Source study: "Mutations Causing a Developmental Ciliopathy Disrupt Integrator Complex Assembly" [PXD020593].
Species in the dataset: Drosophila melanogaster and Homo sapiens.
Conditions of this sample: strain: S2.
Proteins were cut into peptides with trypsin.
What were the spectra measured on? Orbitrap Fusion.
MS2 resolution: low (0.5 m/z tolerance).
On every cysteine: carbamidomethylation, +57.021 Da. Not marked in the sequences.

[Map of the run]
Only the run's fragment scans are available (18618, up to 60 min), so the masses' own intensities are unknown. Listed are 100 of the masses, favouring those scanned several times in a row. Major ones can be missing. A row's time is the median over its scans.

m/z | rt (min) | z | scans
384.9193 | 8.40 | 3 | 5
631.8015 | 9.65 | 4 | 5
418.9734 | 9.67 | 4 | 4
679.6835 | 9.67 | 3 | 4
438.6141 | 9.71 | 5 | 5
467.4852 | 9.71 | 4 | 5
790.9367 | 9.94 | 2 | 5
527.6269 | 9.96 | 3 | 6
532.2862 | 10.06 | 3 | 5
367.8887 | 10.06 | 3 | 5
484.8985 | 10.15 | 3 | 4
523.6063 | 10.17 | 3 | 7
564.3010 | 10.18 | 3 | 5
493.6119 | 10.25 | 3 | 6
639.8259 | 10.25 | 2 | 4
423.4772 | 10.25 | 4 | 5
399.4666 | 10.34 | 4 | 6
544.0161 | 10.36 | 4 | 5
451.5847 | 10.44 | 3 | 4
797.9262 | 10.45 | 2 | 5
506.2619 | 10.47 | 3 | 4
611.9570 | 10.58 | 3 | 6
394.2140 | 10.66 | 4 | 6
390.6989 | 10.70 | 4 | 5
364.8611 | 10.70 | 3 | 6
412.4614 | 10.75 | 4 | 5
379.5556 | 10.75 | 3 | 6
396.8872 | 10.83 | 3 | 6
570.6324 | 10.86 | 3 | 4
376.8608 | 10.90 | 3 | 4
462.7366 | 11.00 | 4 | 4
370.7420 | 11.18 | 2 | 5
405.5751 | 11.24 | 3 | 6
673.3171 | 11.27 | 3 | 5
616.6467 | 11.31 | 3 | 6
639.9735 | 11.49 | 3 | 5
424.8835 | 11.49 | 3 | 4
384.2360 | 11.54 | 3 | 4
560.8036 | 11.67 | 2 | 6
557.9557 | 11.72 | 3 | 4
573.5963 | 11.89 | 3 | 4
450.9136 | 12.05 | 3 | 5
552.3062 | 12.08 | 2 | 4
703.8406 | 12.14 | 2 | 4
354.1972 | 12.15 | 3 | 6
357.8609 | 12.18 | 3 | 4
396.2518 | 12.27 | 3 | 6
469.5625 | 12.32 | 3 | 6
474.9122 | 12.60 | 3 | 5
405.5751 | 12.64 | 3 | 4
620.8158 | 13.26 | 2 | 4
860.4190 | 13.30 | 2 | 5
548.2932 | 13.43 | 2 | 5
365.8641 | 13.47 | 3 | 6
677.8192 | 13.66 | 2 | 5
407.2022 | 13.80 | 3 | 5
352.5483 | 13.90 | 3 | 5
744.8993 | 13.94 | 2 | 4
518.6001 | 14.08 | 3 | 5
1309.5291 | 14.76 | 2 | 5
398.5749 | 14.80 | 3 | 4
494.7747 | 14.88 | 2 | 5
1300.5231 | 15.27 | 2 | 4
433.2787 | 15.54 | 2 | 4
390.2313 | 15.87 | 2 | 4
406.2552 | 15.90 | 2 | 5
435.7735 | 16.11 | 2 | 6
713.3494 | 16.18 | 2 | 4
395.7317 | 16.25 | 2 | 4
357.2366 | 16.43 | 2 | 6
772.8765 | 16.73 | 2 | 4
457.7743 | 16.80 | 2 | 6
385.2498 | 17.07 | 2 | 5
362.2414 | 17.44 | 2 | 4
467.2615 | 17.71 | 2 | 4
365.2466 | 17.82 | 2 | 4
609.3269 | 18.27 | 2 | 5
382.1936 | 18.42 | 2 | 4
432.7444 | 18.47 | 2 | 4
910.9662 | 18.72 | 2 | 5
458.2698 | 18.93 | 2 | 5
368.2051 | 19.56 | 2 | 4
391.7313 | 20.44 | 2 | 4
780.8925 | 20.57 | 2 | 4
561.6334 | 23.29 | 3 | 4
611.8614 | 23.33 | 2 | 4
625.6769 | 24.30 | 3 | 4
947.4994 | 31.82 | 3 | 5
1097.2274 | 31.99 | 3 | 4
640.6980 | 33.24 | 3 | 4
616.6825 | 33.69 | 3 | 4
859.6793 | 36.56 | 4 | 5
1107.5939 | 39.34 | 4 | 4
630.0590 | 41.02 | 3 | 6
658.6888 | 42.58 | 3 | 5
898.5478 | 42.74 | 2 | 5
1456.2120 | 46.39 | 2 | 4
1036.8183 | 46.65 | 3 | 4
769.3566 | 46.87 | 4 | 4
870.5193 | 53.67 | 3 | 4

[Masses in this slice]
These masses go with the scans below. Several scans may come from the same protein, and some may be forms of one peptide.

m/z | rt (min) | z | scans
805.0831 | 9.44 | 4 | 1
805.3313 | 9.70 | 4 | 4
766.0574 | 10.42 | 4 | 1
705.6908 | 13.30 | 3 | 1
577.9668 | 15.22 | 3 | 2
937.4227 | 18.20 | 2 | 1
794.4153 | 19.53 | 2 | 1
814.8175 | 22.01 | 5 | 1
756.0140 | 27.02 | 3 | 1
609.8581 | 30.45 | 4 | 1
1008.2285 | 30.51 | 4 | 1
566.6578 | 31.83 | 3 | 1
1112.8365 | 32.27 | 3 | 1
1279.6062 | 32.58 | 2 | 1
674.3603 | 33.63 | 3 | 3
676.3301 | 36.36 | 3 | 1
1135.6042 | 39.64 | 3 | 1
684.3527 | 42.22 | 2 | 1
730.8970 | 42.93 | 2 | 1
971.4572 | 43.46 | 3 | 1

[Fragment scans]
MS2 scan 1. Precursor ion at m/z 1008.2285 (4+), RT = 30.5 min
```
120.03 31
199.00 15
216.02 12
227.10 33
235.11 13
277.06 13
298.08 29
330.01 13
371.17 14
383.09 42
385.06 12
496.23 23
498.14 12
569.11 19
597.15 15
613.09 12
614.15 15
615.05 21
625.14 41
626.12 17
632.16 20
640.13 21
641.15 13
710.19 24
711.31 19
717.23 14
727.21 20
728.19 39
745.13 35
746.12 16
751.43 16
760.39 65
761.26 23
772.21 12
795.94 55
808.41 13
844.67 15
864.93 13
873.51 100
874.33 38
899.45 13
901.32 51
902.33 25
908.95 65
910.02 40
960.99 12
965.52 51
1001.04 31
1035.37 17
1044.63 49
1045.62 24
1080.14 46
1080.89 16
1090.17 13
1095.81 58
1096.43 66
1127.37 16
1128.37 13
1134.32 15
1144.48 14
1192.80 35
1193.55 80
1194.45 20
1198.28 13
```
Putative peptide: TNSDDVLPGIDLEFEPEASALAPEPHSYETAYVTSHK (strong, 90%)
Protein: Cleavage stimulation factor subunit 1 (CstF50, Q9V9V0)
Fragment annotation:
```
120.03 31 (immonium F)
199.00 15 (b2-NH3)
216.02 12 (b2)
227.10 33 (?)
235.11 13 (?)
277.06 13 (?)
298.08 29 (?)
330.01 13 (?)
371.17 14 (y3)
383.09 42 (?)
385.06 12 (?)
496.23 23 (?)
498.14 12 (?)
569.11 19 (?)
597.15 15 (?)
613.09 12 (?)
614.15 15 (b6-H2O)
615.05 21 (?)
625.14 41 (?)
626.12 17 (?)
632.16 20 (b6)
640.13 21 (?)
641.15 13 (?)
710.19 24 (?)
711.31 19 (?)
717.23 14 (?)
727.21 20 (?)
728.19 39 (?)
745.13 35 (b7)
746.12 16 (b7 M+1)
751.43 16 (?)
760.39 65 (y13 2+)
761.26 23 (?)
772.21 12 (?)
795.94 55 (y22 3+)
808.41 13 (?)
844.67 15 (?)
864.93 13 (?)
873.51 100 (y15 2+)
874.33 38 (?)
899.45 13 (b9)
901.32 51 (?)
902.33 25 (?)
908.95 65 (y16 2+)
910.02 40 (?)
960.99 12 (?)
965.52 51 (y17 2+)
1001.04 31 (y18 2+)
1035.37 17 (y9)
1044.63 49 (y19 2+)
1045.62 24 (?)
1080.14 46 (y20 2+)
1080.89 16 (?)
1090.17 13 (?)
1095.81 58 (y30 3+)
1096.43 66 (?)
1127.37 16 (b11)
1128.37 13 (b11 M+1)
1134.32 15 (?)
1144.48 14 (y21 2+)
1192.80 35 (?)
1193.55 80 (y22 2+)
1194.45 20 (?)
1198.28 13 (?)
```

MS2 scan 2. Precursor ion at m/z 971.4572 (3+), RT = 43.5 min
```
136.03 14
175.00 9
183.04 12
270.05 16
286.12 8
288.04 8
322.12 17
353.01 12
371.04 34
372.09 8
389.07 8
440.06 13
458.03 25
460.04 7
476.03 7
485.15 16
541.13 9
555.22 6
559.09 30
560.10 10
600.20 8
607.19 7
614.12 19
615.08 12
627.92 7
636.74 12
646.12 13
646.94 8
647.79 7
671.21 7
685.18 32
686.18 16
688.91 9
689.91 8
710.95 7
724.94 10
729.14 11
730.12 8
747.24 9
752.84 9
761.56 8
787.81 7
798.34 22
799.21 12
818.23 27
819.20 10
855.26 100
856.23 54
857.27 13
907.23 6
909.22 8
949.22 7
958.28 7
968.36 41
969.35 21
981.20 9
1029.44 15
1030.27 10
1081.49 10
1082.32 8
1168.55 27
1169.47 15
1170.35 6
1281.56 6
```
Putative peptide: [Acetyl]-SASTSTSTAASQDACYISLLGLAEYFR (very strong, 99%)
Protein: MAU2 chromatid cohesion factor homolog (Mau2, Q9VFC0)
Fragment annotation:
```
136.03 14 (immonium Y)
175.00 9 (y1)
183.04 12 (b2-H2O)
270.05 16 (b3-H2O)
286.12 8 (?)
288.04 8 (b3)
322.12 17 (y2)
353.01 12 (?)
371.04 34 (b4-H2O)
372.09 8 (b4-H2O M+1)
389.07 8 (b4)
440.06 13 (?)
458.03 25 (b5-H2O)
460.04 7 (?)
476.03 7 (b5)
485.15 16 (y3)
541.13 9 (y9 2+)
555.22 6 (?)
559.09 30 (b6-H2O)
560.10 10 (b6-H2O M+1)
600.20 8 (?)
607.19 7 (?)
614.12 19 (y4)
615.08 12 (?)
627.92 7 (?)
636.74 12 (?)
646.12 13 (?)
646.94 8 (?)
647.79 7 (?)
671.21 7 (?)
685.18 32 (y5)
686.18 16 (y5 M+1)
688.91 9 (?)
689.91 8 (?)
710.95 7 (?)
724.94 10 (?)
729.14 11 (?)
730.12 8 (?)
747.24 9 (b8-H2O)
752.84 9 (?)
761.56 8 (?)
787.81 7 (?)
798.34 22 (y6)
799.21 12 (y6 M+1)
818.23 27 (b9-H2O)
819.20 10 (b9-H2O M+1)
855.26 100 (y7)
856.23 54 (y7 M+1)
857.27 13 (?)
907.23 6 (?)
909.22 8 (?)
949.22 7 (?)
958.28 7 (?)
968.36 41 (y8)
969.35 21 (y8 M+1)
981.20 9 (?)
1029.44 15 (b20 2+)
1030.27 10 (?)
1081.49 10 (y9)
1082.32 8 (y9 M+1)
1168.55 27 (y10)
1169.47 15 (y10 M+1)
1170.35 6 (?)
1281.56 6 (y11)
```

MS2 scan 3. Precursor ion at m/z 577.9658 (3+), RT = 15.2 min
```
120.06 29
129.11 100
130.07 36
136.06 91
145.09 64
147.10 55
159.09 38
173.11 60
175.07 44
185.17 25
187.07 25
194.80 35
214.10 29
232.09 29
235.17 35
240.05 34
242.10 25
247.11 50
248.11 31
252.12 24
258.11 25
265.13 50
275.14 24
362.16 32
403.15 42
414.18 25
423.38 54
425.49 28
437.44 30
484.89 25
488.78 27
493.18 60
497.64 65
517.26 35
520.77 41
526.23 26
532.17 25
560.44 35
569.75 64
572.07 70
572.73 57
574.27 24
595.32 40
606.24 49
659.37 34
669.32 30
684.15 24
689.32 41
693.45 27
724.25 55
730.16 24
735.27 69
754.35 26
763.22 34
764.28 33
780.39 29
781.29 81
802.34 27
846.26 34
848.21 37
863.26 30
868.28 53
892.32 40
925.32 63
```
Putative peptide: no confident match

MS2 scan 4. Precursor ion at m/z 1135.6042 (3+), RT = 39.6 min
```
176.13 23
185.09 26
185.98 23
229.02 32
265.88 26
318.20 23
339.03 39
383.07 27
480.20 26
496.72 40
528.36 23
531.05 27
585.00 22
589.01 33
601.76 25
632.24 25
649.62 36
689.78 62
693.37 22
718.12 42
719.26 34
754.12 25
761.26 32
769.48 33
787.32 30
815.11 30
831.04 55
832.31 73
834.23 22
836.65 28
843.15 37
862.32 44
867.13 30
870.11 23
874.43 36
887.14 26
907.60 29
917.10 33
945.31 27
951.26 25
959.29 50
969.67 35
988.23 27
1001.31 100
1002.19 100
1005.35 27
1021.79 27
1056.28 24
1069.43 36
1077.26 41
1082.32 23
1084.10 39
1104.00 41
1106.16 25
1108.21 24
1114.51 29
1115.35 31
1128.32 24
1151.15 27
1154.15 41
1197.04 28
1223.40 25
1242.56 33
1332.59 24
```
Putative peptide: LVSDTGEEAGPPIDLPAGITTQQLGLICNALLK (strong, 90%)
Protein: Protein Notchless (Nle, Q9VPR4)
Fragment annotation:
```
176.13 23 (?)
185.09 26 (?)
185.98 23 (?)
229.02 32 (?)
265.88 26 (?)
318.20 23 (?)
339.03 39 (?)
383.07 27 (?)
480.20 26 (b10 2+)
496.72 40 (?)
528.36 23 (?)
531.05 27 (?)
585.00 22 (?)
589.01 33 (?)
601.76 25 (?)
632.24 25 (?)
649.62 36 (?)
689.78 62 (?)
693.37 22 (?)
718.12 42 (y6)
719.26 34 (?)
754.12 25 (?)
761.26 32 (?)
769.48 33 (?)
787.32 30 (b16-H2O 2+ or y14 2+)
815.11 30 (?)
831.04 55 (b8 or y7)
832.31 73 (b17 2+)
834.23 22 (?)
836.65 28 (?)
843.15 37 (?)
862.32 44 (?)
867.13 30 (?)
870.11 23 (?)
874.43 36 (?)
887.14 26 (?)
907.60 29 (y17 2+ or b19-H2O 2+)
917.10 33 (b19 2+)
945.31 27 (?)
951.26 25 (?)
959.29 50 (b10)
969.67 35 (?)
988.23 27 (?)
1001.31 100 (y9)
1002.19 100 (?)
1005.35 27 (?)
1021.79 27 (?)
1056.28 24 (b11)
1069.43 36 (?)
1077.26 41 (?)
1082.32 23 (b22 2+)
1084.10 39 (?)
1104.00 41 (?)
1106.16 25 (?)
1108.21 24 (?)
1114.51 29 (y10)
1115.35 31 (?)
1128.32 24 (?)
1151.15 27 (?)
1154.15 41 (?)
1197.04 28 (?)
1223.40 25 (y23 2+)
1242.56 33 (y11)
1332.59 24 (?)
```

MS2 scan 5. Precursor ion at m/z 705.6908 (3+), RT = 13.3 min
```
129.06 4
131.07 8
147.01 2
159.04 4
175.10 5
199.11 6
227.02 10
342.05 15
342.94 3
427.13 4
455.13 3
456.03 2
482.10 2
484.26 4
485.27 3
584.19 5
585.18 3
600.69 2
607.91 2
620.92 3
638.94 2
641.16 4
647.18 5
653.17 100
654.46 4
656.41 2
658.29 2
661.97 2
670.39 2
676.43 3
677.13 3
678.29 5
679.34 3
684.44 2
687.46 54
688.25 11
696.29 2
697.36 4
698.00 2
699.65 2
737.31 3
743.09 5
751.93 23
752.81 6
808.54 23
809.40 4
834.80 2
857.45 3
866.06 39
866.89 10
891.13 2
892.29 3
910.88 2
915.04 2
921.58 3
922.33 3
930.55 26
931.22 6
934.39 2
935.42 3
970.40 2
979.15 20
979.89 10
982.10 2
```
Putative peptide: SAPEDIEPGREQQGHPVIR (very strong, 99%)
Protein: Cleavage stimulation factor subunit 1 (CstF50, Q9V9V0)
Fragment annotation:
```
129.06 4 (?)
131.07 8 (a2)
147.01 2 (?)
159.04 4 (b2)
175.10 5 (y1)
199.11 6 (?)
227.02 10 (?)
342.05 15 (?)
342.94 3 (?)
427.13 4 (?)
455.13 3 (?)
456.03 2 (?)
482.10 2 (b5-H2O)
484.26 4 (y4)
485.27 3 (?)
584.19 5 (?)
585.18 3 (?)
600.69 2 (?)
607.91 2 (?)
620.92 3 (?)
638.94 2 (?)
641.16 4 (?)
647.18 5 (?)
653.17 100 (y17 3+)
654.46 4 (?)
656.41 2 (?)
658.29 2 (?)
661.97 2 (?)
670.39 2 (?)
676.43 3 (?)
677.13 3 (?)
678.29 5 (?)
679.34 3 (?)
684.44 2 (?)
687.46 54 (y12 2+)
688.25 11 (?)
696.29 2 (?)
697.36 4 (?)
698.00 2 (?)
699.65 2 (?)
737.31 3 (?)
743.09 5 (?)
751.93 23 (y13 2+)
752.81 6 (?)
808.54 23 (y14 2+)
809.40 4 (?)
834.80 2 (?)
857.45 3 (?)
866.06 39 (y15 2+)
866.89 10 (?)
891.13 2 (?)
892.29 3 (?)
910.88 2 (?)
915.04 2 (?)
921.58 3 (?)
922.33 3 (?)
930.55 26 (y16 2+)
931.22 6 (?)
934.39 2 (?)
935.42 3 (?)
970.40 2 (?)
979.15 20 (y17 2+)
979.89 10 (?)
982.10 2 (?)
```

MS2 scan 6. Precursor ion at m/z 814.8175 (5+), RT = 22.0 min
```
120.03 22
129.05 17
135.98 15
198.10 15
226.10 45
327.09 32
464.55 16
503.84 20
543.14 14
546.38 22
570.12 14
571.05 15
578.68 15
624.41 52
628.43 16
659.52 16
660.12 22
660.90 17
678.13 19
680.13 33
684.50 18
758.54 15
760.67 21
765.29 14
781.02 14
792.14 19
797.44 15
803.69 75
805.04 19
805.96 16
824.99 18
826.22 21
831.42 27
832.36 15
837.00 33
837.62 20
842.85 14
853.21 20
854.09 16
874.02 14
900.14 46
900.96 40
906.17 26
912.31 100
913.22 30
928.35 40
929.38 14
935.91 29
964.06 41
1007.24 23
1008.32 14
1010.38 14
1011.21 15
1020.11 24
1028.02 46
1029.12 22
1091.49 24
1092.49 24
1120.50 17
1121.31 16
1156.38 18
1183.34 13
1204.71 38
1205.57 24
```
Putative peptide: QPPQHPQGPGIQAPQTPQQQQFMQHSRPLAEVLGTGR (strong, 90%)
Protein: Caprin homolog (Capr, Q9I7D3)
Fragment annotation:
```
120.03 22 (immonium F)
129.05 17 (?)
135.98 15 (?)
198.10 15 (a2)
226.10 45 (b2)
327.09 32 (?)
464.55 16 (?)
503.84 20 (?)
543.14 14 (?)
546.38 22 (?)
570.12 14 (?)
571.05 15 (?)
578.68 15 (?)
624.41 52 (?)
628.43 16 (y12 2+)
659.52 16 (?)
660.12 22 (?)
660.90 17 (?)
678.13 19 (?)
680.13 33 (?)
684.50 18 (?)
758.54 15 (?)
760.67 21 (?)
765.29 14 (?)
781.02 14 (?)
792.14 19 (?)
797.44 15 (?)
803.69 75 (y21 3+)
805.04 19 (?)
805.96 16 (?)
824.99 18 (?)
826.22 21 (?)
831.42 27 (?)
832.36 15 (?)
837.00 33 (?)
837.62 20 (?)
842.85 14 (?)
853.21 20 (?)
854.09 16 (?)
874.02 14 (?)
900.14 46 (y16 2+)
900.96 40 (?)
906.17 26 (?)
912.31 100 (y24 3+)
913.22 30 (?)
928.35 40 (?)
929.38 14 (?)
935.91 29 (?)
964.06 41 (y17 2+)
1007.24 23 (?)
1008.32 14 (?)
1010.38 14 (?)
1011.21 15 (?)
1020.11 24 (?)
1028.02 46 (y18 2+)
1029.12 22 (?)
1091.49 24 (?)
1092.49 24 (y19 2+)
1120.50 17 (b11-NH3)
1121.31 16 (?)
1156.38 18 (y20 2+)
1183.34 13 (?)
1204.71 38 (y21 2+)
1205.57 24 (?)
```

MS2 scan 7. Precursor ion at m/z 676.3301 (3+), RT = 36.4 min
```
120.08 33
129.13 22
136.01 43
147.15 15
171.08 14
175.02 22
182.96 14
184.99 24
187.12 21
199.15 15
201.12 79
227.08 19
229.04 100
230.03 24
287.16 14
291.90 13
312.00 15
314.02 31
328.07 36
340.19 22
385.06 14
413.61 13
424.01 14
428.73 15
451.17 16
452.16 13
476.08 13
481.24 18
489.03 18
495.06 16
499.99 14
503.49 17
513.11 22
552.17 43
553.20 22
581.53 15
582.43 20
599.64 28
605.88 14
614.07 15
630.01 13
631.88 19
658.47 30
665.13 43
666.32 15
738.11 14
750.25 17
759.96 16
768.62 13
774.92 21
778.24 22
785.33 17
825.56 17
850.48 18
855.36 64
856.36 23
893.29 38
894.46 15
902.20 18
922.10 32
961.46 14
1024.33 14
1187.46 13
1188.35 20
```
Putative peptide: DLVPESQAYMDLLTFER (very strong, 99%)
Protein: Brahma-associated protein of 60 kDa (Bap60, Q9VYG2)
Fragment annotation:
```
120.08 33 (immonium F)
129.13 22 (?)
136.01 43 (immonium Y)
147.15 15 (?)
171.08 14 (?)
175.02 22 (y1)
182.96 14 (?)
184.99 24 (?)
187.12 21 (?)
199.15 15 (?)
201.12 79 (a2)
227.08 19 (?)
229.04 100 (b2)
230.03 24 (?)
287.16 14 (?)
291.90 13 (?)
312.00 15 (?)
314.02 31 (?)
328.07 36 (b3)
340.19 22 (?)
385.06 14 (?)
413.61 13 (?)
424.01 14 (?)
428.73 15 (?)
451.17 16 (y3)
452.16 13 (?)
476.08 13 (?)
481.24 18 (?)
489.03 18 (?)
495.06 16 (?)
499.99 14 (?)
503.49 17 (?)
513.11 22 (y8 2+)
552.17 43 (y4)
553.20 22 (?)
581.53 15 (?)
582.43 20 (?)
599.64 28 (?)
605.88 14 (?)
614.07 15 (?)
630.01 13 (y10 2+)
631.88 19 (?)
658.47 30 (?)
665.13 43 (y5)
666.32 15 (y5 M+1)
738.11 14 (?)
750.25 17 (?)
759.96 16 (?)
768.62 13 (?)
774.92 21 (?)
778.24 22 (y6)
785.33 17 (?)
825.56 17 (?)
850.48 18 (y14 2+)
855.36 64 (?)
856.36 23 (?)
893.29 38 (y7)
894.46 15 (y7 M+1)
902.20 18 (?)
922.10 32 (?)
961.46 14 (?)
1024.33 14 (y8)
1187.46 13 (y9)
1188.35 20 (?)
```

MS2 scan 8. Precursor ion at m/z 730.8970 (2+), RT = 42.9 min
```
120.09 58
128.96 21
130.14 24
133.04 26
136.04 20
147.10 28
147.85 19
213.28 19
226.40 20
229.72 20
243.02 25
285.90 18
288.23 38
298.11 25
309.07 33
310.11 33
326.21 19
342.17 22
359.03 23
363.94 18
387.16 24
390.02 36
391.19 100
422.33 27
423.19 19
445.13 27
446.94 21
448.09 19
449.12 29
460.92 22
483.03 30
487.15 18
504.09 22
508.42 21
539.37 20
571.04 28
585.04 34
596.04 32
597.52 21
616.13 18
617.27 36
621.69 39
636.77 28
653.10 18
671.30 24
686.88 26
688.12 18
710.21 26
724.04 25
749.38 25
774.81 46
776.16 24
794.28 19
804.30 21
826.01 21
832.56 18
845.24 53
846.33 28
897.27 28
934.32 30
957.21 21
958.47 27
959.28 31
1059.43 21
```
Putative peptide: DNCLLDLLLPFK (very strong, 99%)
Protein: Uncharacterized protein (Dmel\CG4554, Q9W246)
Fragment annotation:
```
120.09 58 (immonium F)
128.96 21 (y1-H2O)
130.14 24 (?)
133.04 26 (?)
136.04 20 (?)
147.10 28 (y1)
147.85 19 (?)
213.28 19 (?)
226.40 20 (?)
229.72 20 (?)
243.02 25 (?)
285.90 18 (?)
288.23 38 (?)
298.11 25 (?)
309.07 33 (?)
310.11 33 (?)
326.21 19 (?)
342.17 22 (?)
359.03 23 (?)
363.94 18 (?)
387.16 24 (?)
390.02 36 (b3)
391.19 100 (y3)
422.33 27 (?)
423.19 19 (?)
445.13 27 (?)
446.94 21 (?)
448.09 19 (?)
449.12 29 (?)
460.92 22 (?)
483.03 30 (?)
487.15 18 (?)
504.09 22 (y4)
508.42 21 (?)
539.37 20 (?)
571.04 28 (?)
585.04 34 (?)
596.04 32 (?)
597.52 21 (?)
616.13 18 (b5)
617.27 36 (y5)
621.69 39 (?)
636.77 28 (?)
653.10 18 (?)
671.30 24 (?)
686.88 26 (?)
688.12 18 (?)
710.21 26 (?)
724.04 25 (?)
749.38 25 (?)
774.81 46 (?)
776.16 24 (?)
794.28 19 (?)
804.30 21 (?)
826.01 21 (?)
832.56 18 (?)
845.24 53 (y7)
846.33 28 (y7 M+1)
897.27 28 (?)
934.32 30 (?)
957.21 21 (?)
958.47 27 (y8)
959.28 31 (?)
1059.43 21 (?)
```

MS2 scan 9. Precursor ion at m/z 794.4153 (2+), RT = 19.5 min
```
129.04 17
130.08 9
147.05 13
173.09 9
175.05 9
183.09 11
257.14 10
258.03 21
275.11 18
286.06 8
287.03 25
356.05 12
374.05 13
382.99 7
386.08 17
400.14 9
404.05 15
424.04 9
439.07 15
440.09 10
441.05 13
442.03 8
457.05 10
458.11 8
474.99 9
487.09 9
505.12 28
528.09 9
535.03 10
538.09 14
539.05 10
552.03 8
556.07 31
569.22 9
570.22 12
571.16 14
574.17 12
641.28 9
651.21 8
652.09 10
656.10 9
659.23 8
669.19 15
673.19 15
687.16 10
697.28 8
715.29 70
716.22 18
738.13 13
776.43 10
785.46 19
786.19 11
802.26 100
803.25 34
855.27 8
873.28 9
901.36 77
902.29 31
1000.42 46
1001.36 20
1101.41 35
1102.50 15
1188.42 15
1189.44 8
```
Putative peptide: IN[Deamidated]GNSTVVSPLTEQK (very strong, 98%)
Protein: SD06626p (Chro, Q8T9D1)
Fragment annotation:
```
129.04 17 (?)
130.08 9 (?)
147.05 13 (y1)
173.09 9 (?)
175.05 9 (?)
183.09 11 (?)
257.14 10 (?)
258.03 21 (a3 or y2-NH3)
275.11 18 (y2)
286.06 8 (b3)
287.03 25 (?)
356.05 12 (?)
374.05 13 (?)
382.99 7 (b4-NH3)
386.08 17 (y3-H2O)
400.14 9 (b4)
404.05 15 (y3)
424.04 9 (?)
439.07 15 (?)
440.09 10 (?)
441.05 13 (?)
442.03 8 (?)
457.05 10 (?)
458.11 8 (?)
474.99 9 (?)
487.09 9 (b5)
505.12 28 (y4)
528.09 9 (?)
535.03 10 (?)
538.09 14 (?)
539.05 10 (?)
552.03 8 (?)
556.07 31 (?)
569.22 9 (?)
570.22 12 (b6-H2O)
571.16 14 (b6-NH3)
574.17 12 (?)
641.28 9 (?)
651.21 8 (?)
652.09 10 (?)
656.10 9 (?)
659.23 8 (a7)
669.19 15 (b7-H2O)
673.19 15 (?)
687.16 10 (b7)
697.28 8 (y6-H2O)
715.29 70 (y6)
716.22 18 (y6 M+1)
738.13 13 (?)
776.43 10 (?)
785.46 19 (p-H2O 2+)
786.19 11 (b8)
802.26 100 (y7)
803.25 34 (y7 M+1)
855.27 8 (b9-H2O)
873.28 9 (b9)
901.36 77 (y8)
902.29 31 (y8 M+1)
1000.42 46 (y9)
1001.36 20 (y9 M+1)
1101.41 35 (y10)
1102.50 15 (y10 M+1)
1188.42 15 (y11)
1189.44 8 (y11 M+1)
```

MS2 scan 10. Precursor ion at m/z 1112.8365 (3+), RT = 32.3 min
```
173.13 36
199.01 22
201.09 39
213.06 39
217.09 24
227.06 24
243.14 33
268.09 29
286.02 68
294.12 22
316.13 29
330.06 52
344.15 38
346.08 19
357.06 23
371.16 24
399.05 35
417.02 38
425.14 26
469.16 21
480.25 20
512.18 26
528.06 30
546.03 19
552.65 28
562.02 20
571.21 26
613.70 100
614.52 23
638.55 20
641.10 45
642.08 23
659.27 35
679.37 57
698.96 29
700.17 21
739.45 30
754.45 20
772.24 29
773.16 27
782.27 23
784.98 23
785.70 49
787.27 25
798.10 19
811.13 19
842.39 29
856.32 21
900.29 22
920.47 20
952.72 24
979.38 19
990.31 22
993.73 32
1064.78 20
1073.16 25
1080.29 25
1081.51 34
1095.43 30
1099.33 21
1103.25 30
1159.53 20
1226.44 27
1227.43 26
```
Putative peptide: DTSLELLSEAEYSSELPDMPNDAEELSSHK (strong, 90%)
Protein: THO complex subunit 5 (thoc5, Q9W1F4)
Fragment annotation:
```
173.13 36 (?)
199.01 22 (b2-H2O)
201.09 39 (?)
213.06 39 (?)
217.09 24 (b2)
227.06 24 (?)
243.14 33 (?)
268.09 29 (?)
286.02 68 (b3-H2O or y5 2+)
294.12 22 (?)
316.13 29 (?)
330.06 52 (?)
344.15 38 (?)
346.08 19 (?)
357.06 23 (?)
371.16 24 (y3)
399.05 35 (b4-H2O)
417.02 38 (b4)
425.14 26 (?)
469.16 21 (?)
480.25 20 (?)
512.18 26 (?)
528.06 30 (b5-H2O)
546.03 19 (b5)
552.65 28 (?)
562.02 20 (?)
571.21 26 (y5)
613.70 100 (y11 2+)
614.52 23 (?)
638.55 20 (?)
641.10 45 (b6-H2O)
642.08 23 (b6-H2O M+1)
659.27 35 (b6)
679.37 57 (y12 2+)
698.96 29 (?)
700.17 21 (?)
739.45 30 (?)
754.45 20 (?)
772.24 29 (b7)
773.16 27 (?)
782.27 23 (?)
784.98 23 (?)
785.70 49 (?)
787.27 25 (?)
798.10 19 (?)
811.13 19 (?)
842.39 29 (?)
856.32 21 (?)
900.29 22 (y8)
920.47 20 (?)
952.72 24 (?)
979.38 19 (?)
990.31 22 (b18 2+)
993.73 32 (y18 2+)
1064.78 20 (?)
1073.16 25 (?)
1080.29 25 (?)
1081.51 34 (?)
1095.43 30 (b20-H2O 2+)
1099.33 21 (?)
1103.25 30 (?)
1159.53 20 (?)
1226.44 27 (y11)
1227.43 26 (y11 M+1)
```

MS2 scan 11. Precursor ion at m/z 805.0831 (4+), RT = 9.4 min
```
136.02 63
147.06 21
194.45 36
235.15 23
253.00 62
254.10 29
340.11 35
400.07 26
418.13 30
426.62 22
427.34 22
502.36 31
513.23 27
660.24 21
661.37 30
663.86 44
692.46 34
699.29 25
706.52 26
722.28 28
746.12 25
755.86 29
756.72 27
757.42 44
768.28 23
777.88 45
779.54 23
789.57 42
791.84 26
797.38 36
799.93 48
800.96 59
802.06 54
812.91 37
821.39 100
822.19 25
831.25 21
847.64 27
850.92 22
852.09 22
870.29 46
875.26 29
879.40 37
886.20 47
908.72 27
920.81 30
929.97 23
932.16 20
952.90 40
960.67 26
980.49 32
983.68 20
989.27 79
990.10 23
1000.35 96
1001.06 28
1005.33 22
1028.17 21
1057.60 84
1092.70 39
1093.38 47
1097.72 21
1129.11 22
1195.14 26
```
Putative peptide: DHSTGGGNSGYADNNESNNHWNNSQGDGRR (strong, 90%)
Protein: Caprin homolog (Capr, Q9I7D3)
Fragment annotation:
```
136.02 63 (immonium Y)
147.06 21 (?)
194.45 36 (?)
235.15 23 (b2-H2O)
253.00 62 (b2)
254.10 29 (?)
340.11 35 (b3)
400.07 26 (?)
418.13 30 (?)
426.62 22 (?)
427.34 22 (?)
502.36 31 (y9 2+)
513.23 27 (?)
660.24 21 (?)
661.37 30 (?)
663.86 44 (y11 2+)
692.46 34 (?)
699.29 25 (?)
706.52 26 (?)
722.28 28 (?)
746.12 25 (?)
755.86 29 (?)
756.72 27 (?)
757.42 44 (?)
768.28 23 (?)
777.88 45 (?)
779.54 23 (?)
789.57 42 (?)
791.84 26 (?)
797.38 36 (?)
799.93 48 (?)
800.96 59 (?)
802.06 54 (?)
812.91 37 (?)
821.39 100 (y14 2+)
822.19 25 (?)
831.25 21 (?)
847.64 27 (?)
850.92 22 (?)
852.09 22 (?)
870.29 46 (b10)
875.26 29 (?)
879.40 37 (?)
886.20 47 (y15 2+)
908.72 27 (?)
920.81 30 (?)
929.97 23 (?)
932.16 20 (?)
952.90 40 (?)
960.67 26 (?)
980.49 32 (?)
983.68 20 (?)
989.27 79 (y28 3+)
990.10 23 (?)
1000.35 96 (y17 2+)
1001.06 28 (?)
1005.33 22 (a11)
1028.17 21 (?)
1057.60 84 (y18 2+)
1092.70 39 (?)
1093.38 47 (y19 2+)
1097.72 21 (?)
1129.11 22 (?)
1195.14 26 (?)
```

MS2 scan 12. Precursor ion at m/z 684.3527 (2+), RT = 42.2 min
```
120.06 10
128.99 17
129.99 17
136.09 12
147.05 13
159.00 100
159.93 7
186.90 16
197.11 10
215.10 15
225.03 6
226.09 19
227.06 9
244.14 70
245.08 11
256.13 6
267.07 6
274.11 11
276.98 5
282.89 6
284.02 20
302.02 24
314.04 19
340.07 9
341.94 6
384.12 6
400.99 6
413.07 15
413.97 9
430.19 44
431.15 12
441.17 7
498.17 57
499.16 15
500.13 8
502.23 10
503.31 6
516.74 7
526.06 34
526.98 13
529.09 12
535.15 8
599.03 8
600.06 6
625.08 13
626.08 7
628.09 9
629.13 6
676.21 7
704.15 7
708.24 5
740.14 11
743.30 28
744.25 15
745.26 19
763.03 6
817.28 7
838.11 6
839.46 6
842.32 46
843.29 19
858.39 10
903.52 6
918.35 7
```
Putative peptide: [Gln->pyro-Glu]-QIDWVDVVWPK (very strong, 99%)
Protein: JmjC domain-containing histone demethylation protein 1 (Kdm2, Q9VHH9)
Fragment annotation:
```
120.06 10 (?)
128.99 17 (y1-H2O)
129.99 17 (y1-NH3)
136.09 12 (?)
147.05 13 (y1)
159.00 100 (immonium W)
159.93 7 (?)
186.90 16 (?)
197.11 10 (a2)
215.10 15 (?)
225.03 6 (b2)
226.09 19 (y2-H2O)
227.06 9 (?)
244.14 70 (y2)
245.08 11 (?)
256.13 6 (?)
267.07 6 (?)
274.11 11 (?)
276.98 5 (?)
282.89 6 (?)
284.02 20 (?)
302.02 24 (?)
314.04 19 (?)
340.07 9 (b3)
341.94 6 (?)
384.12 6 (?)
400.99 6 (?)
413.07 15 (?)
413.97 9 (?)
430.19 44 (y3)
431.15 12 (y3 M+1)
441.17 7 (?)
498.17 57 (a4)
499.16 15 (?)
500.13 8 (?)
502.23 10 (?)
503.31 6 (?)
516.74 7 (?)
526.06 34 (b4)
526.98 13 (b4 M+1)
529.09 12 (y4)
535.15 8 (?)
599.03 8 (?)
600.06 6 (?)
625.08 13 (b5)
626.08 7 (b5 M+1)
628.09 9 (y5)
629.13 6 (?)
676.21 7 (?)
704.15 7 (?)
708.24 5 (?)
740.14 11 (b6)
743.30 28 (y6)
744.25 15 (y6 M+1)
745.26 19 (?)
763.03 6 (?)
817.28 7 (?)
838.11 6 (?)
839.46 6 (b7)
842.32 46 (y7)
843.29 19 (y7 M+1)
858.39 10 (?)
903.52 6 (?)
918.35 7 (?)
```

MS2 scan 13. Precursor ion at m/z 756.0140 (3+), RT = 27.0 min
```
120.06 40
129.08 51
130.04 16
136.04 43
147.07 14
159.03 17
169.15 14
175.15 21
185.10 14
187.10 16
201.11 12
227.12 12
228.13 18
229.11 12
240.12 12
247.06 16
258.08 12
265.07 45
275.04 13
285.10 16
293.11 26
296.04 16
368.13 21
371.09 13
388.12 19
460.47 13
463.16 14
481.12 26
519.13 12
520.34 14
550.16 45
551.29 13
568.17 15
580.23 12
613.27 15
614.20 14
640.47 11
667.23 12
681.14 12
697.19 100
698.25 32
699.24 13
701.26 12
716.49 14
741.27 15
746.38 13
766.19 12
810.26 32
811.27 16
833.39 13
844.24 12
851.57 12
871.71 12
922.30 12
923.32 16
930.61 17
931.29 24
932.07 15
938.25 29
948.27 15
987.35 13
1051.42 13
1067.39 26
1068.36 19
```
Putative peptide: EYINCDKYLEQIFSCQR (very strong, 99%)
Protein: Brahma-associated protein of 60 kDa (Bap60, Q9VYG2)
Fragment annotation:
```
120.06 40 (immonium F)
129.08 51 (?)
130.04 16 (?)
136.04 43 (immonium Y)
147.07 14 (?)
159.03 17 (?)
169.15 14 (?)
175.15 21 (y1)
185.10 14 (?)
187.10 16 (?)
201.11 12 (?)
227.12 12 (?)
228.13 18 (?)
229.11 12 (?)
240.12 12 (?)
247.06 16 (?)
258.08 12 (?)
265.07 45 (a2)
275.04 13 (b2-H2O)
285.10 16 (y2-H2O)
293.11 26 (b2)
296.04 16 (?)
368.13 21 (?)
371.09 13 (?)
388.12 19 (b3-H2O)
460.47 13 (?)
463.16 14 (y3)
481.12 26 (?)
519.13 12 (?)
520.34 14 (?)
550.16 45 (y4)
551.29 13 (y4 M+1)
568.17 15 (?)
580.23 12 (?)
613.27 15 (?)
614.20 14 (?)
640.47 11 (?)
667.23 12 (?)
681.14 12 (?)
697.19 100 (y5)
698.25 32 (y5 M+1)
699.24 13 (?)
701.26 12 (?)
716.49 14 (?)
741.27 15 (?)
746.38 13 (?)
766.19 12 (?)
810.26 32 (y6)
811.27 16 (y6 M+1)
833.39 13 (?)
844.24 12 (?)
851.57 12 (?)
871.71 12 (?)
922.30 12 (?)
923.32 16 (b7)
930.61 17 (?)
931.29 24 (?)
932.07 15 (?)
938.25 29 (y7)
948.27 15 (?)
987.35 13 (y15 2+)
1051.42 13 (?)
1067.39 26 (y8)
1068.36 19 (y8 M+1)
```

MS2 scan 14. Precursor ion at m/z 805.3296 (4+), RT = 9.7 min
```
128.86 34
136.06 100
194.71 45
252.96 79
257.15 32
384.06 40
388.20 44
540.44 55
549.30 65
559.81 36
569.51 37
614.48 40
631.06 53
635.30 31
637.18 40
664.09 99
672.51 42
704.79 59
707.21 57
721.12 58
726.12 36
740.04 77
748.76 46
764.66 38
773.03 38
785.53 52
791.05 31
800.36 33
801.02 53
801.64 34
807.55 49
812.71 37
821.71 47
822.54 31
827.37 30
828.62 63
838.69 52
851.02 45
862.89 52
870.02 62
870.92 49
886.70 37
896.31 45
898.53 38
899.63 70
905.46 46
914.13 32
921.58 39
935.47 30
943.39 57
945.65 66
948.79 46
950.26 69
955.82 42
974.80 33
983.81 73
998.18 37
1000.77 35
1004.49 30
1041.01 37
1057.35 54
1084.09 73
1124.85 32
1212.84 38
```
Putative peptide: DHSTGGGNSGYADNNESNNHWN[Deamidated]NSQGDGRR (very weak, 10%) / DHSTGGGNSGYADNNESNNHWNN[Deamidated]SQGDGRR (very weak, 10%) / DHSTGGGNSGYADNNESNN[Deamidated]HWNNSQGDGRR (very weak, 5%)
These differ only in where the modification sits.
Protein: Caprin homolog (Capr, Q9I7D3), if the peptide is right
Fragment annotation for the leading candidate:
```
128.86 34 (?)
136.06 100 (immonium Y)
194.71 45 (?)
252.96 79 (b2)
257.15 32 (?)
384.06 40 (?)
388.20 44 (y3)
540.44 55 (?)
549.30 65 (?)
559.81 36 (?)
569.51 37 (?)
614.48 40 (?)
631.06 53 (?)
635.30 31 (?)
637.18 40 (?)
664.09 99 (?)
672.51 42 (?)
704.79 59 (?)
707.21 57 (?)
721.12 58 (?)
726.12 36 (?)
740.04 77 (?)
748.76 46 (?)
764.66 38 (?)
773.03 38 (?)
785.53 52 (?)
791.05 31 (?)
800.36 33 (?)
801.02 53 (p-H2O 4+)
801.64 34 (?)
807.55 49 (?)
812.71 37 (?)
821.71 47 (?)
822.54 31 (?)
827.37 30 (?)
828.62 63 (?)
838.69 52 (?)
851.02 45 (?)
862.89 52 (?)
870.02 62 (?)
870.92 49 (?)
886.70 37 (y15 2+)
896.31 45 (?)
898.53 38 (?)
899.63 70 (?)
905.46 46 (?)
914.13 32 (?)
921.58 39 (?)
935.47 30 (?)
943.39 57 (y16 2+)
945.65 66 (?)
948.79 46 (?)
950.26 69 (?)
955.82 42 (?)
974.80 33 (?)
983.81 73 (?)
998.18 37 (?)
1000.77 35 (y17 2+)
1004.49 30 (y9)
1041.01 37 (?)
1057.35 54 (?)
1084.09 73 (?)
1124.85 32 (?)
1212.84 38 (?)
```

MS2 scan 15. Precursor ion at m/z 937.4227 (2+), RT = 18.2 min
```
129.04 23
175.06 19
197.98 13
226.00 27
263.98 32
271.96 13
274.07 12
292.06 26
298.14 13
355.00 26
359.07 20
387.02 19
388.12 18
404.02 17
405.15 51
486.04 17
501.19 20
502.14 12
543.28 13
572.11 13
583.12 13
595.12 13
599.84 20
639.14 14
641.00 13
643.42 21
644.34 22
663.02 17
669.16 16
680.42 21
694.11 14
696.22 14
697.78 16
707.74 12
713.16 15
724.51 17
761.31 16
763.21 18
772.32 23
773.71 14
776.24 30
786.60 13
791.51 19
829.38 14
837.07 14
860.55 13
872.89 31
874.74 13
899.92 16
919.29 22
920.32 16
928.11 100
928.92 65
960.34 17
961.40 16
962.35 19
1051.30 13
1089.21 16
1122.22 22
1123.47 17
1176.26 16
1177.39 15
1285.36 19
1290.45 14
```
Putative peptide: QYLLAYACDEKDNDR (very strong, 99%)
Protein: FI07663p (tex, Q9VHT2)
Fragment annotation:
```
129.04 23 (?)
175.06 19 (y1)
197.98 13 (?)
226.00 27 (?)
263.98 32 (a2)
271.96 13 (?)
274.07 12 (b2-H2O)
292.06 26 (b2)
298.14 13 (?)
355.00 26 (?)
359.07 20 (?)
387.02 19 (y3-NH3 or b3-H2O)
388.12 18 (?)
404.02 17 (y3)
405.15 51 (b3)
486.04 17 (?)
501.19 20 (b4-NH3)
502.14 12 (?)
543.28 13 (?)
572.11 13 (?)
583.12 13 (?)
595.12 13 (?)
599.84 20 (?)
639.14 14 (?)
641.00 13 (?)
643.42 21 (y10 2+)
644.34 22 (?)
663.02 17 (?)
669.16 16 (?)
680.42 21 (?)
694.11 14 (?)
696.22 14 (?)
697.78 16 (?)
707.74 12 (?)
713.16 15 (?)
724.51 17 (?)
761.31 16 (?)
763.21 18 (?)
772.32 23 (?)
773.71 14 (?)
776.24 30 (y6)
786.60 13 (?)
791.51 19 (?)
829.38 14 (?)
837.07 14 (?)
860.55 13 (?)
872.89 31 (?)
874.74 13 (?)
899.92 16 (?)
919.29 22 (?)
920.32 16 (?)
928.11 100 (p-H2O 2+)
928.92 65 (?)
960.34 17 (?)
961.40 16 (?)
962.35 19 (?)
1051.30 13 (y8)
1089.21 16 (?)
1122.22 22 (?)
1123.47 17 (?)
1176.26 16 (?)
1177.39 15 (?)
1285.36 19 (y10)
1290.45 14 (?)
```

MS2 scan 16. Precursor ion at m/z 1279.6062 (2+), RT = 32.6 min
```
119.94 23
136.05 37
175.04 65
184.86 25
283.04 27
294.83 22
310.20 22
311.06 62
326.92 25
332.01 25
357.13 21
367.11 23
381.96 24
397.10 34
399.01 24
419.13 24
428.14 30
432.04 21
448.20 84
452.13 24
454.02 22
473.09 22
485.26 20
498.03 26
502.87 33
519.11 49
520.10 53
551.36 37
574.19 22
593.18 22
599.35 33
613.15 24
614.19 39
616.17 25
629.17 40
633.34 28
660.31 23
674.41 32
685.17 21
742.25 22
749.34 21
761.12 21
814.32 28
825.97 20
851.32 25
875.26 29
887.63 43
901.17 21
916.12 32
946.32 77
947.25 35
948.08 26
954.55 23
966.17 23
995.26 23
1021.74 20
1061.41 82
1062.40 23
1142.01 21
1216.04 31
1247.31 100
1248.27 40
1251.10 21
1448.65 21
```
Putative peptide: YFATGSADAQVSLWDANELACLR (very strong, 99%)
Protein: FI07663p (tex, Q9VHT2)
Fragment annotation:
```
119.94 23 (immonium F)
136.05 37 (?)
175.04 65 (y1)
184.86 25 (?)
283.04 27 (a2)
294.83 22 (?)
310.20 22 (?)
311.06 62 (b2)
326.92 25 (?)
332.01 25 (?)
357.13 21 (?)
367.11 23 (?)
381.96 24 (b3)
397.10 34 (?)
399.01 24 (?)
419.13 24 (?)
428.14 30 (?)
432.04 21 (?)
448.20 84 (y3)
452.13 24 (?)
454.02 22 (?)
473.09 22 (?)
485.26 20 (?)
498.03 26 (?)
502.87 33 (?)
519.11 49 (y4)
520.10 53 (?)
551.36 37 (?)
574.19 22 (?)
593.18 22 (?)
599.35 33 (?)
613.15 24 (?)
614.19 39 (y5-H2O)
616.17 25 (?)
629.17 40 (?)
633.34 28 (?)
660.31 23 (?)
674.41 32 (?)
685.17 21 (?)
742.25 22 (?)
749.34 21 (?)
761.12 21 (?)
814.32 28 (?)
825.97 20 (?)
851.32 25 (?)
875.26 29 (y7)
887.63 43 (?)
901.17 21 (?)
916.12 32 (?)
946.32 77 (y8)
947.25 35 (y8 M+1)
948.08 26 (?)
954.55 23 (?)
966.17 23 (?)
995.26 23 (b10-NH3)
1021.74 20 (?)
1061.41 82 (y9)
1062.40 23 (y9 M+1)
1142.01 21 (?)
1216.04 31 (?)
1247.31 100 (y10)
1248.27 40 (y10 M+1)
1251.10 21 (?)
1448.65 21 (?)
```

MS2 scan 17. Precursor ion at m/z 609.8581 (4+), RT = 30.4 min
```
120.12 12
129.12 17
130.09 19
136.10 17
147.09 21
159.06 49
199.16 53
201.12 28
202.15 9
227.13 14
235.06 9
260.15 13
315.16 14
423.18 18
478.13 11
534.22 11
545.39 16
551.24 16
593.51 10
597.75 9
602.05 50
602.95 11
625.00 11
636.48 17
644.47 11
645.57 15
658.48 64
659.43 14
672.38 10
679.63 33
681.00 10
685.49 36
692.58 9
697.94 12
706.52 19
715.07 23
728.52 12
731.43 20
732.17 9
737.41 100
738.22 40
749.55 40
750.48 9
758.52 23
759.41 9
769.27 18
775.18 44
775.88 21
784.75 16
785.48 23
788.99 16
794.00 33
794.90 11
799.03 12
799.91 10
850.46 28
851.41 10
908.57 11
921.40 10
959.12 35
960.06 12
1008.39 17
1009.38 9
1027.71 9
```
Putative peptide: LLGVHTQTRPVIISALWQYIK (very strong, 99%)
Protein: Brahma-associated protein of 60 kDa (Bap60, Q9VYG2)
Fragment annotation:
```
120.12 12 (?)
129.12 17 (y1-H2O)
130.09 19 (y1-NH3)
136.10 17 (immonium Y)
147.09 21 (y1)
159.06 49 (immonium W)
199.16 53 (a2)
201.12 28 (?)
202.15 9 (?)
227.13 14 (b2)
235.06 9 (?)
260.15 13 (y2)
315.16 14 (?)
423.18 18 (y3)
478.13 11 (?)
534.22 11 (?)
545.39 16 (?)
551.24 16 (y4)
593.51 10 (?)
597.75 9 (?)
602.05 50 (b11 2+)
602.95 11 (?)
625.00 11 (?)
636.48 17 (?)
644.47 11 (?)
645.57 15 (?)
658.48 64 (b12 2+)
659.43 14 (?)
672.38 10 (?)
679.63 33 (?)
681.00 10 (?)
685.49 36 (y17 3+)
692.58 9 (?)
697.94 12 (?)
706.52 19 (?)
715.07 23 (b13 2+)
728.52 12 (?)
731.43 20 (b7-H2O)
732.17 9 (?)
737.41 100 (y5)
738.22 40 (y5 M+1)
749.55 40 (b7 or b14-H2O 2+)
750.48 9 (?)
758.52 23 (b14 2+)
759.41 9 (?)
769.27 18 (?)
775.18 44 (y20 3+)
775.88 21 (?)
784.75 16 (?)
785.48 23 (?)
788.99 16 (?)
794.00 33 (y13 2+ or b15 2+)
794.90 11 (?)
799.03 12 (?)
799.91 10 (?)
850.46 28 (y6 or b8)
851.41 10 (?)
908.57 11 (y15 2+)
921.40 10 (y7)
959.12 35 (y16 2+)
960.06 12 (?)
1008.39 17 (y8)
1009.38 9 (y8 M+1)
1027.71 9 (y17 2+)
```

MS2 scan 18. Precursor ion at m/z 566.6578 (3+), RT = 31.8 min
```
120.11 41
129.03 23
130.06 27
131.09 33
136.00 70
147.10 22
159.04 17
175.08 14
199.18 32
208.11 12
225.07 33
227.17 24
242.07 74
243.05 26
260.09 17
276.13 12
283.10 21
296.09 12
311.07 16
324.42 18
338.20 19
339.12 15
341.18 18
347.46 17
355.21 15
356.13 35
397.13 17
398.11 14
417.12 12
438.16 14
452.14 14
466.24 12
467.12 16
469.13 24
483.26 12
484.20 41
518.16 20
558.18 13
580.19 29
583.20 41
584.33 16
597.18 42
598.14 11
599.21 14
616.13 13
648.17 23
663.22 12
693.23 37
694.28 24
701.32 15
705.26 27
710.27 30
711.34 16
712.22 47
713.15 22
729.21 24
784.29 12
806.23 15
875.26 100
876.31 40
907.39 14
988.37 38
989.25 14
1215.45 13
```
Putative peptide: LQLQNLLYEVSHLK (very strong, 99%)
Protein: THO complex subunit 5 (thoc5, Q9W1F4)
Fragment annotation:
```
120.11 41 (?)
129.03 23 (y1-H2O)
130.06 27 (?)
131.09 33 (?)
136.00 70 (immonium Y)
147.10 22 (y1)
159.04 17 (?)
175.08 14 (?)
199.18 32 (y3 2+)
208.11 12 (?)
225.07 33 (?)
227.17 24 (?)
242.07 74 (b2 or y2-H2O)
243.05 26 (?)
260.09 17 (y2)
276.13 12 (?)
283.10 21 (?)
296.09 12 (?)
311.07 16 (?)
324.42 18 (?)
338.20 19 (?)
339.12 15 (?)
341.18 18 (?)
347.46 17 (?)
355.21 15 (b3)
356.13 35 (?)
397.13 17 (y3)
398.11 14 (?)
417.12 12 (?)
438.16 14 (y7 2+)
452.14 14 (?)
466.24 12 (?)
467.12 16 (y4-NH3)
469.13 24 (?)
483.26 12 (b4)
484.20 41 (y4)
518.16 20 (?)
558.18 13 (b9 2+)
580.19 29 (b5-NH3)
583.20 41 (y5)
584.33 16 (y5 M+1)
597.18 42 (b5)
598.14 11 (b5 M+1)
599.21 14 (?)
616.13 13 (?)
648.17 23 (?)
663.22 12 (y11-H2O 2+)
693.23 37 (b6-NH3)
694.28 24 (?)
701.32 15 (?)
705.26 27 (?)
710.27 30 (b6)
711.34 16 (b6 M+1)
712.22 47 (y6)
713.15 22 (y6 M+1)
729.21 24 (y12 2+)
784.29 12 (?)
806.23 15 (?)
875.26 100 (y7)
876.31 40 (y7 M+1)
907.39 14 (?)
988.37 38 (y8)
989.25 14 (y8 M+1)
1215.45 13 (y10)
```

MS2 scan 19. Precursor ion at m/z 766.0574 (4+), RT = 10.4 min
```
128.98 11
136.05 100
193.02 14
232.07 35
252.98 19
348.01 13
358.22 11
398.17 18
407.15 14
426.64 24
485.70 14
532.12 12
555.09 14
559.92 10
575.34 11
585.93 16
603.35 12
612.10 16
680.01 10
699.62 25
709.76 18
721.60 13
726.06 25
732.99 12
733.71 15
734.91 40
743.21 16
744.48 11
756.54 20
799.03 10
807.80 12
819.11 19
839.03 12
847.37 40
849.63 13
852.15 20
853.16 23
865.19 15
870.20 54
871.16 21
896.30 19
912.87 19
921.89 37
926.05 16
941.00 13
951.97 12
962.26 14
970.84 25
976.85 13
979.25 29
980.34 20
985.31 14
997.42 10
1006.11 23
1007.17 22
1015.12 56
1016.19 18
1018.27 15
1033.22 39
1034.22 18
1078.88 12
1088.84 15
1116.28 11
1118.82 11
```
Relative to scan 11, this peptide measures about 156.10 Da lighter. Shared peaks include scan 11's b2 and b10. Shifted by that mass, divided by the ion's charge: scan 11's y14 2+ to 743.21 (y13 2+ here), y15 2+ to 807.80 (y14 2+ here), y17 2+ to 921.89 (y16 2+ here), y18 2+ to 979.25 (y17 2+ here).
Putative peptide: DHSTGGGNSGYADNNESNNHWNNSQGDGR (very strong, 99%)
Protein: Caprin homolog (Capr, Q9I7D3)
Fragment annotation:
```
128.98 11 (?)
136.05 100 (immonium Y)
193.02 14 (?)
232.07 35 (y2)
252.98 19 (b2)
348.01 13 (?)
358.22 11 (?)
398.17 18 (?)
407.15 14 (b9 2+)
426.64 24 (?)
485.70 14 (?)
532.12 12 (y5)
555.09 14 (b6)
559.92 10 (?)
575.34 11 (?)
585.93 16 (?)
603.35 12 (?)
612.10 16 (b7)
680.01 10 (?)
699.62 25 (?)
709.76 18 (?)
721.60 13 (?)
726.06 25 (b8)
732.99 12 (?)
733.71 15 (?)
734.91 40 (?)
743.21 16 (y13 2+)
744.48 11 (?)
756.54 20 (?)
799.03 10 (?)
807.80 12 (y14 2+)
819.11 19 (?)
839.03 12 (?)
847.37 40 (y8)
849.63 13 (?)
852.15 20 (b10-H2O)
853.16 23 (b10-NH3)
865.19 15 (y15 2+)
870.20 54 (b10)
871.16 21 (b10 M+1)
896.30 19 (?)
912.87 19 (?)
921.89 37 (y16 2+)
926.05 16 (?)
941.00 13 (?)
951.97 12 (?)
962.26 14 (?)
970.84 25 (?)
976.85 13 (?)
979.25 29 (y17 2+)
980.34 20 (?)
985.31 14 (?)
997.42 10 (?)
1006.11 23 (?)
1007.17 22 (?)
1015.12 56 (y18 2+ or b20 2+)
1016.19 18 (?)
1018.27 15 (?)
1033.22 39 (y9 or b11)
1034.22 18 (?)
1078.88 12 (?)
1088.84 15 (?)
1116.28 11 (?)
1118.82 11 (?)
```

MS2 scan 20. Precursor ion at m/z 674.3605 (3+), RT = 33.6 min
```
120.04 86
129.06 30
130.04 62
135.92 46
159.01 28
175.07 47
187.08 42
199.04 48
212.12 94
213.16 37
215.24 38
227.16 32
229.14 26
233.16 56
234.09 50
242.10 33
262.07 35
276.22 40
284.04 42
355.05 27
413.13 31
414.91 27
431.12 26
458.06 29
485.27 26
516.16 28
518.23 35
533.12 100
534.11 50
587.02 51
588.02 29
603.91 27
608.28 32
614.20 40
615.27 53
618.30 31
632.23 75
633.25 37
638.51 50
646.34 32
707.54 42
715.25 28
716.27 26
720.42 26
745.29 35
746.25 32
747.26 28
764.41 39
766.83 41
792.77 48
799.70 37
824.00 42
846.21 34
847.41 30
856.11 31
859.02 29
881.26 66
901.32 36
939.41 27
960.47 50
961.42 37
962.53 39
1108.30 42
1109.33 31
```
Putative peptide: NFLTELQASGSQLVGTSLR (strong, 90%)
Protein: Nuclear protein localization protein 4 homolog (Npl4, Q9VBP9)
Fragment annotation:
```
120.04 86 (immonium F)
129.06 30 (?)
130.04 62 (?)
135.92 46 (?)
159.01 28 (?)
175.07 47 (y1)
187.08 42 (?)
199.04 48 (?)
212.12 94 (?)
213.16 37 (?)
215.24 38 (?)
227.16 32 (?)
229.14 26 (?)
233.16 56 (?)
234.09 50 (?)
242.10 33 (?)
262.07 35 (b2)
276.22 40 (?)
284.04 42 (?)
355.05 27 (?)
413.13 31 (?)
414.91 27 (?)
431.12 26 (?)
458.06 29 (b4-H2O or y4-H2O)
485.27 26 (?)
516.16 28 (y5-NH3)
518.23 35 (?)
533.12 100 (y5)
534.11 50 (?)
587.02 51 (?)
588.02 29 (?)
603.91 27 (?)
608.28 32 (?)
614.20 40 (?)
615.27 53 (?)
618.30 31 (?)
632.23 75 (y6)
633.25 37 (y6 M+1)
638.51 50 (?)
646.34 32 (?)
707.54 42 (?)
715.25 28 (?)
716.27 26 (?)
720.42 26 (?)
745.29 35 (y7)
746.25 32 (?)
747.26 28 (?)
764.41 39 (?)
766.83 41 (?)
792.77 48 (?)
799.70 37 (?)
824.00 42 (y16 2+ or b16 2+)
846.21 34 (b7)
847.41 30 (?)
856.11 31 (?)
859.02 29 (?)
881.26 66 (?)
901.32 36 (?)
939.41 27 (?)
960.47 50 (y9)
961.42 37 (y9 M+1)
962.53 39 (?)
1108.30 42 (?)
1109.33 31 (?)
```

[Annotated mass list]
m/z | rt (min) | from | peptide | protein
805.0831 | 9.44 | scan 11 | DHSTGGGNSGYADNNESNNHWNNSQGDGRR | Capr
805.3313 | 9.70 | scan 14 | DHSTGGGNSGYADNNESNNHWN[Deamidated]NSQGDGRR (only a guess) | Capr, if the peptide is right
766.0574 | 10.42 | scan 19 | DHSTGGGNSGYADNNESNNHWNNSQGDGR | Capr
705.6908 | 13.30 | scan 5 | SAPEDIEPGREQQGHPVIR | CstF50
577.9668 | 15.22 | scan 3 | not assigned | -
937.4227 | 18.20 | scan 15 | QYLLAYACDEKDNDR | tex
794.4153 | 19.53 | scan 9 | IN[Deamidated]GNSTVVSPLTEQK | Chro
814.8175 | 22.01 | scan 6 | QPPQHPQGPGIQAPQTPQQQQFMQHSRPLAEVLGTGR | Capr
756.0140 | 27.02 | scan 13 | EYINCDKYLEQIFSCQR | Bap60
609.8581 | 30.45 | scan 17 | LLGVHTQTRPVIISALWQYIK | Bap60
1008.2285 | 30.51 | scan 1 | TNSDDVLPGIDLEFEPEASALAPEPHSYETAYVTSHK | CstF50
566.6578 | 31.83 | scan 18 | LQLQNLLYEVSHLK | thoc5
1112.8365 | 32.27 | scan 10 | DTSLELLSEAEYSSELPDMPNDAEELSSHK | thoc5
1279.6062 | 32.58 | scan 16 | YFATGSADAQVSLWDANELACLR | tex
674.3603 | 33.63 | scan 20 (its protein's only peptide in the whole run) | NFLTELQASGSQLVGTSLR | Npl4 (rests on one peptide)
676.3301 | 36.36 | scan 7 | DLVPESQAYMDLLTFER | Bap60
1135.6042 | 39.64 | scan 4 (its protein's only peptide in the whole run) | LVSDTGEEAGPPIDLPAGITTQQLGLICNALLK | Nle (rests on one peptide)
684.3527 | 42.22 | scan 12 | [Gln->pyro-Glu]-QIDWVDVVWPK | Kdm2
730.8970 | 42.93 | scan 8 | DNCLLDLLLPFK | Uncharacterized protein (Q9W246)
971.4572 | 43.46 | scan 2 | [Acetyl]-SASTSTSTAASQDACYISLLGLAEYFR | Mau2

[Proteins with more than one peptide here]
- Scans 1 and 5: 2 peptides of Cleavage stimulation factor subunit 1 (CstF50, Q9V9V0). These scans cover residues 70-106 and 142-160 of its 424 residues.
- Scans 6, 11 and 19: 3 peptides of Caprin homolog (Capr, Q9I7D3). These scans cover residues 495-531 and 775-804 of its 961 residues. Scan 14 may belong here too.
- Scans 7, 13 and 17: 3 peptides of Brahma-associated protein of 60 kDa (Bap60, Q9VYG2). These scans cover residues 141-157, 305-325 and 336-352 of its 515 residues.
- Scans 10 and 18: 2 peptides of THO complex subunit 5 (thoc5, Q9W1F4). These scans cover residues 73-86 and 99-128 of its 616 residues.
- Scans 15 and 16: 2 peptides of FI07663p (tex, Q9VHT2). These scans cover residues 211-233 and 292-306 of its 320 residues.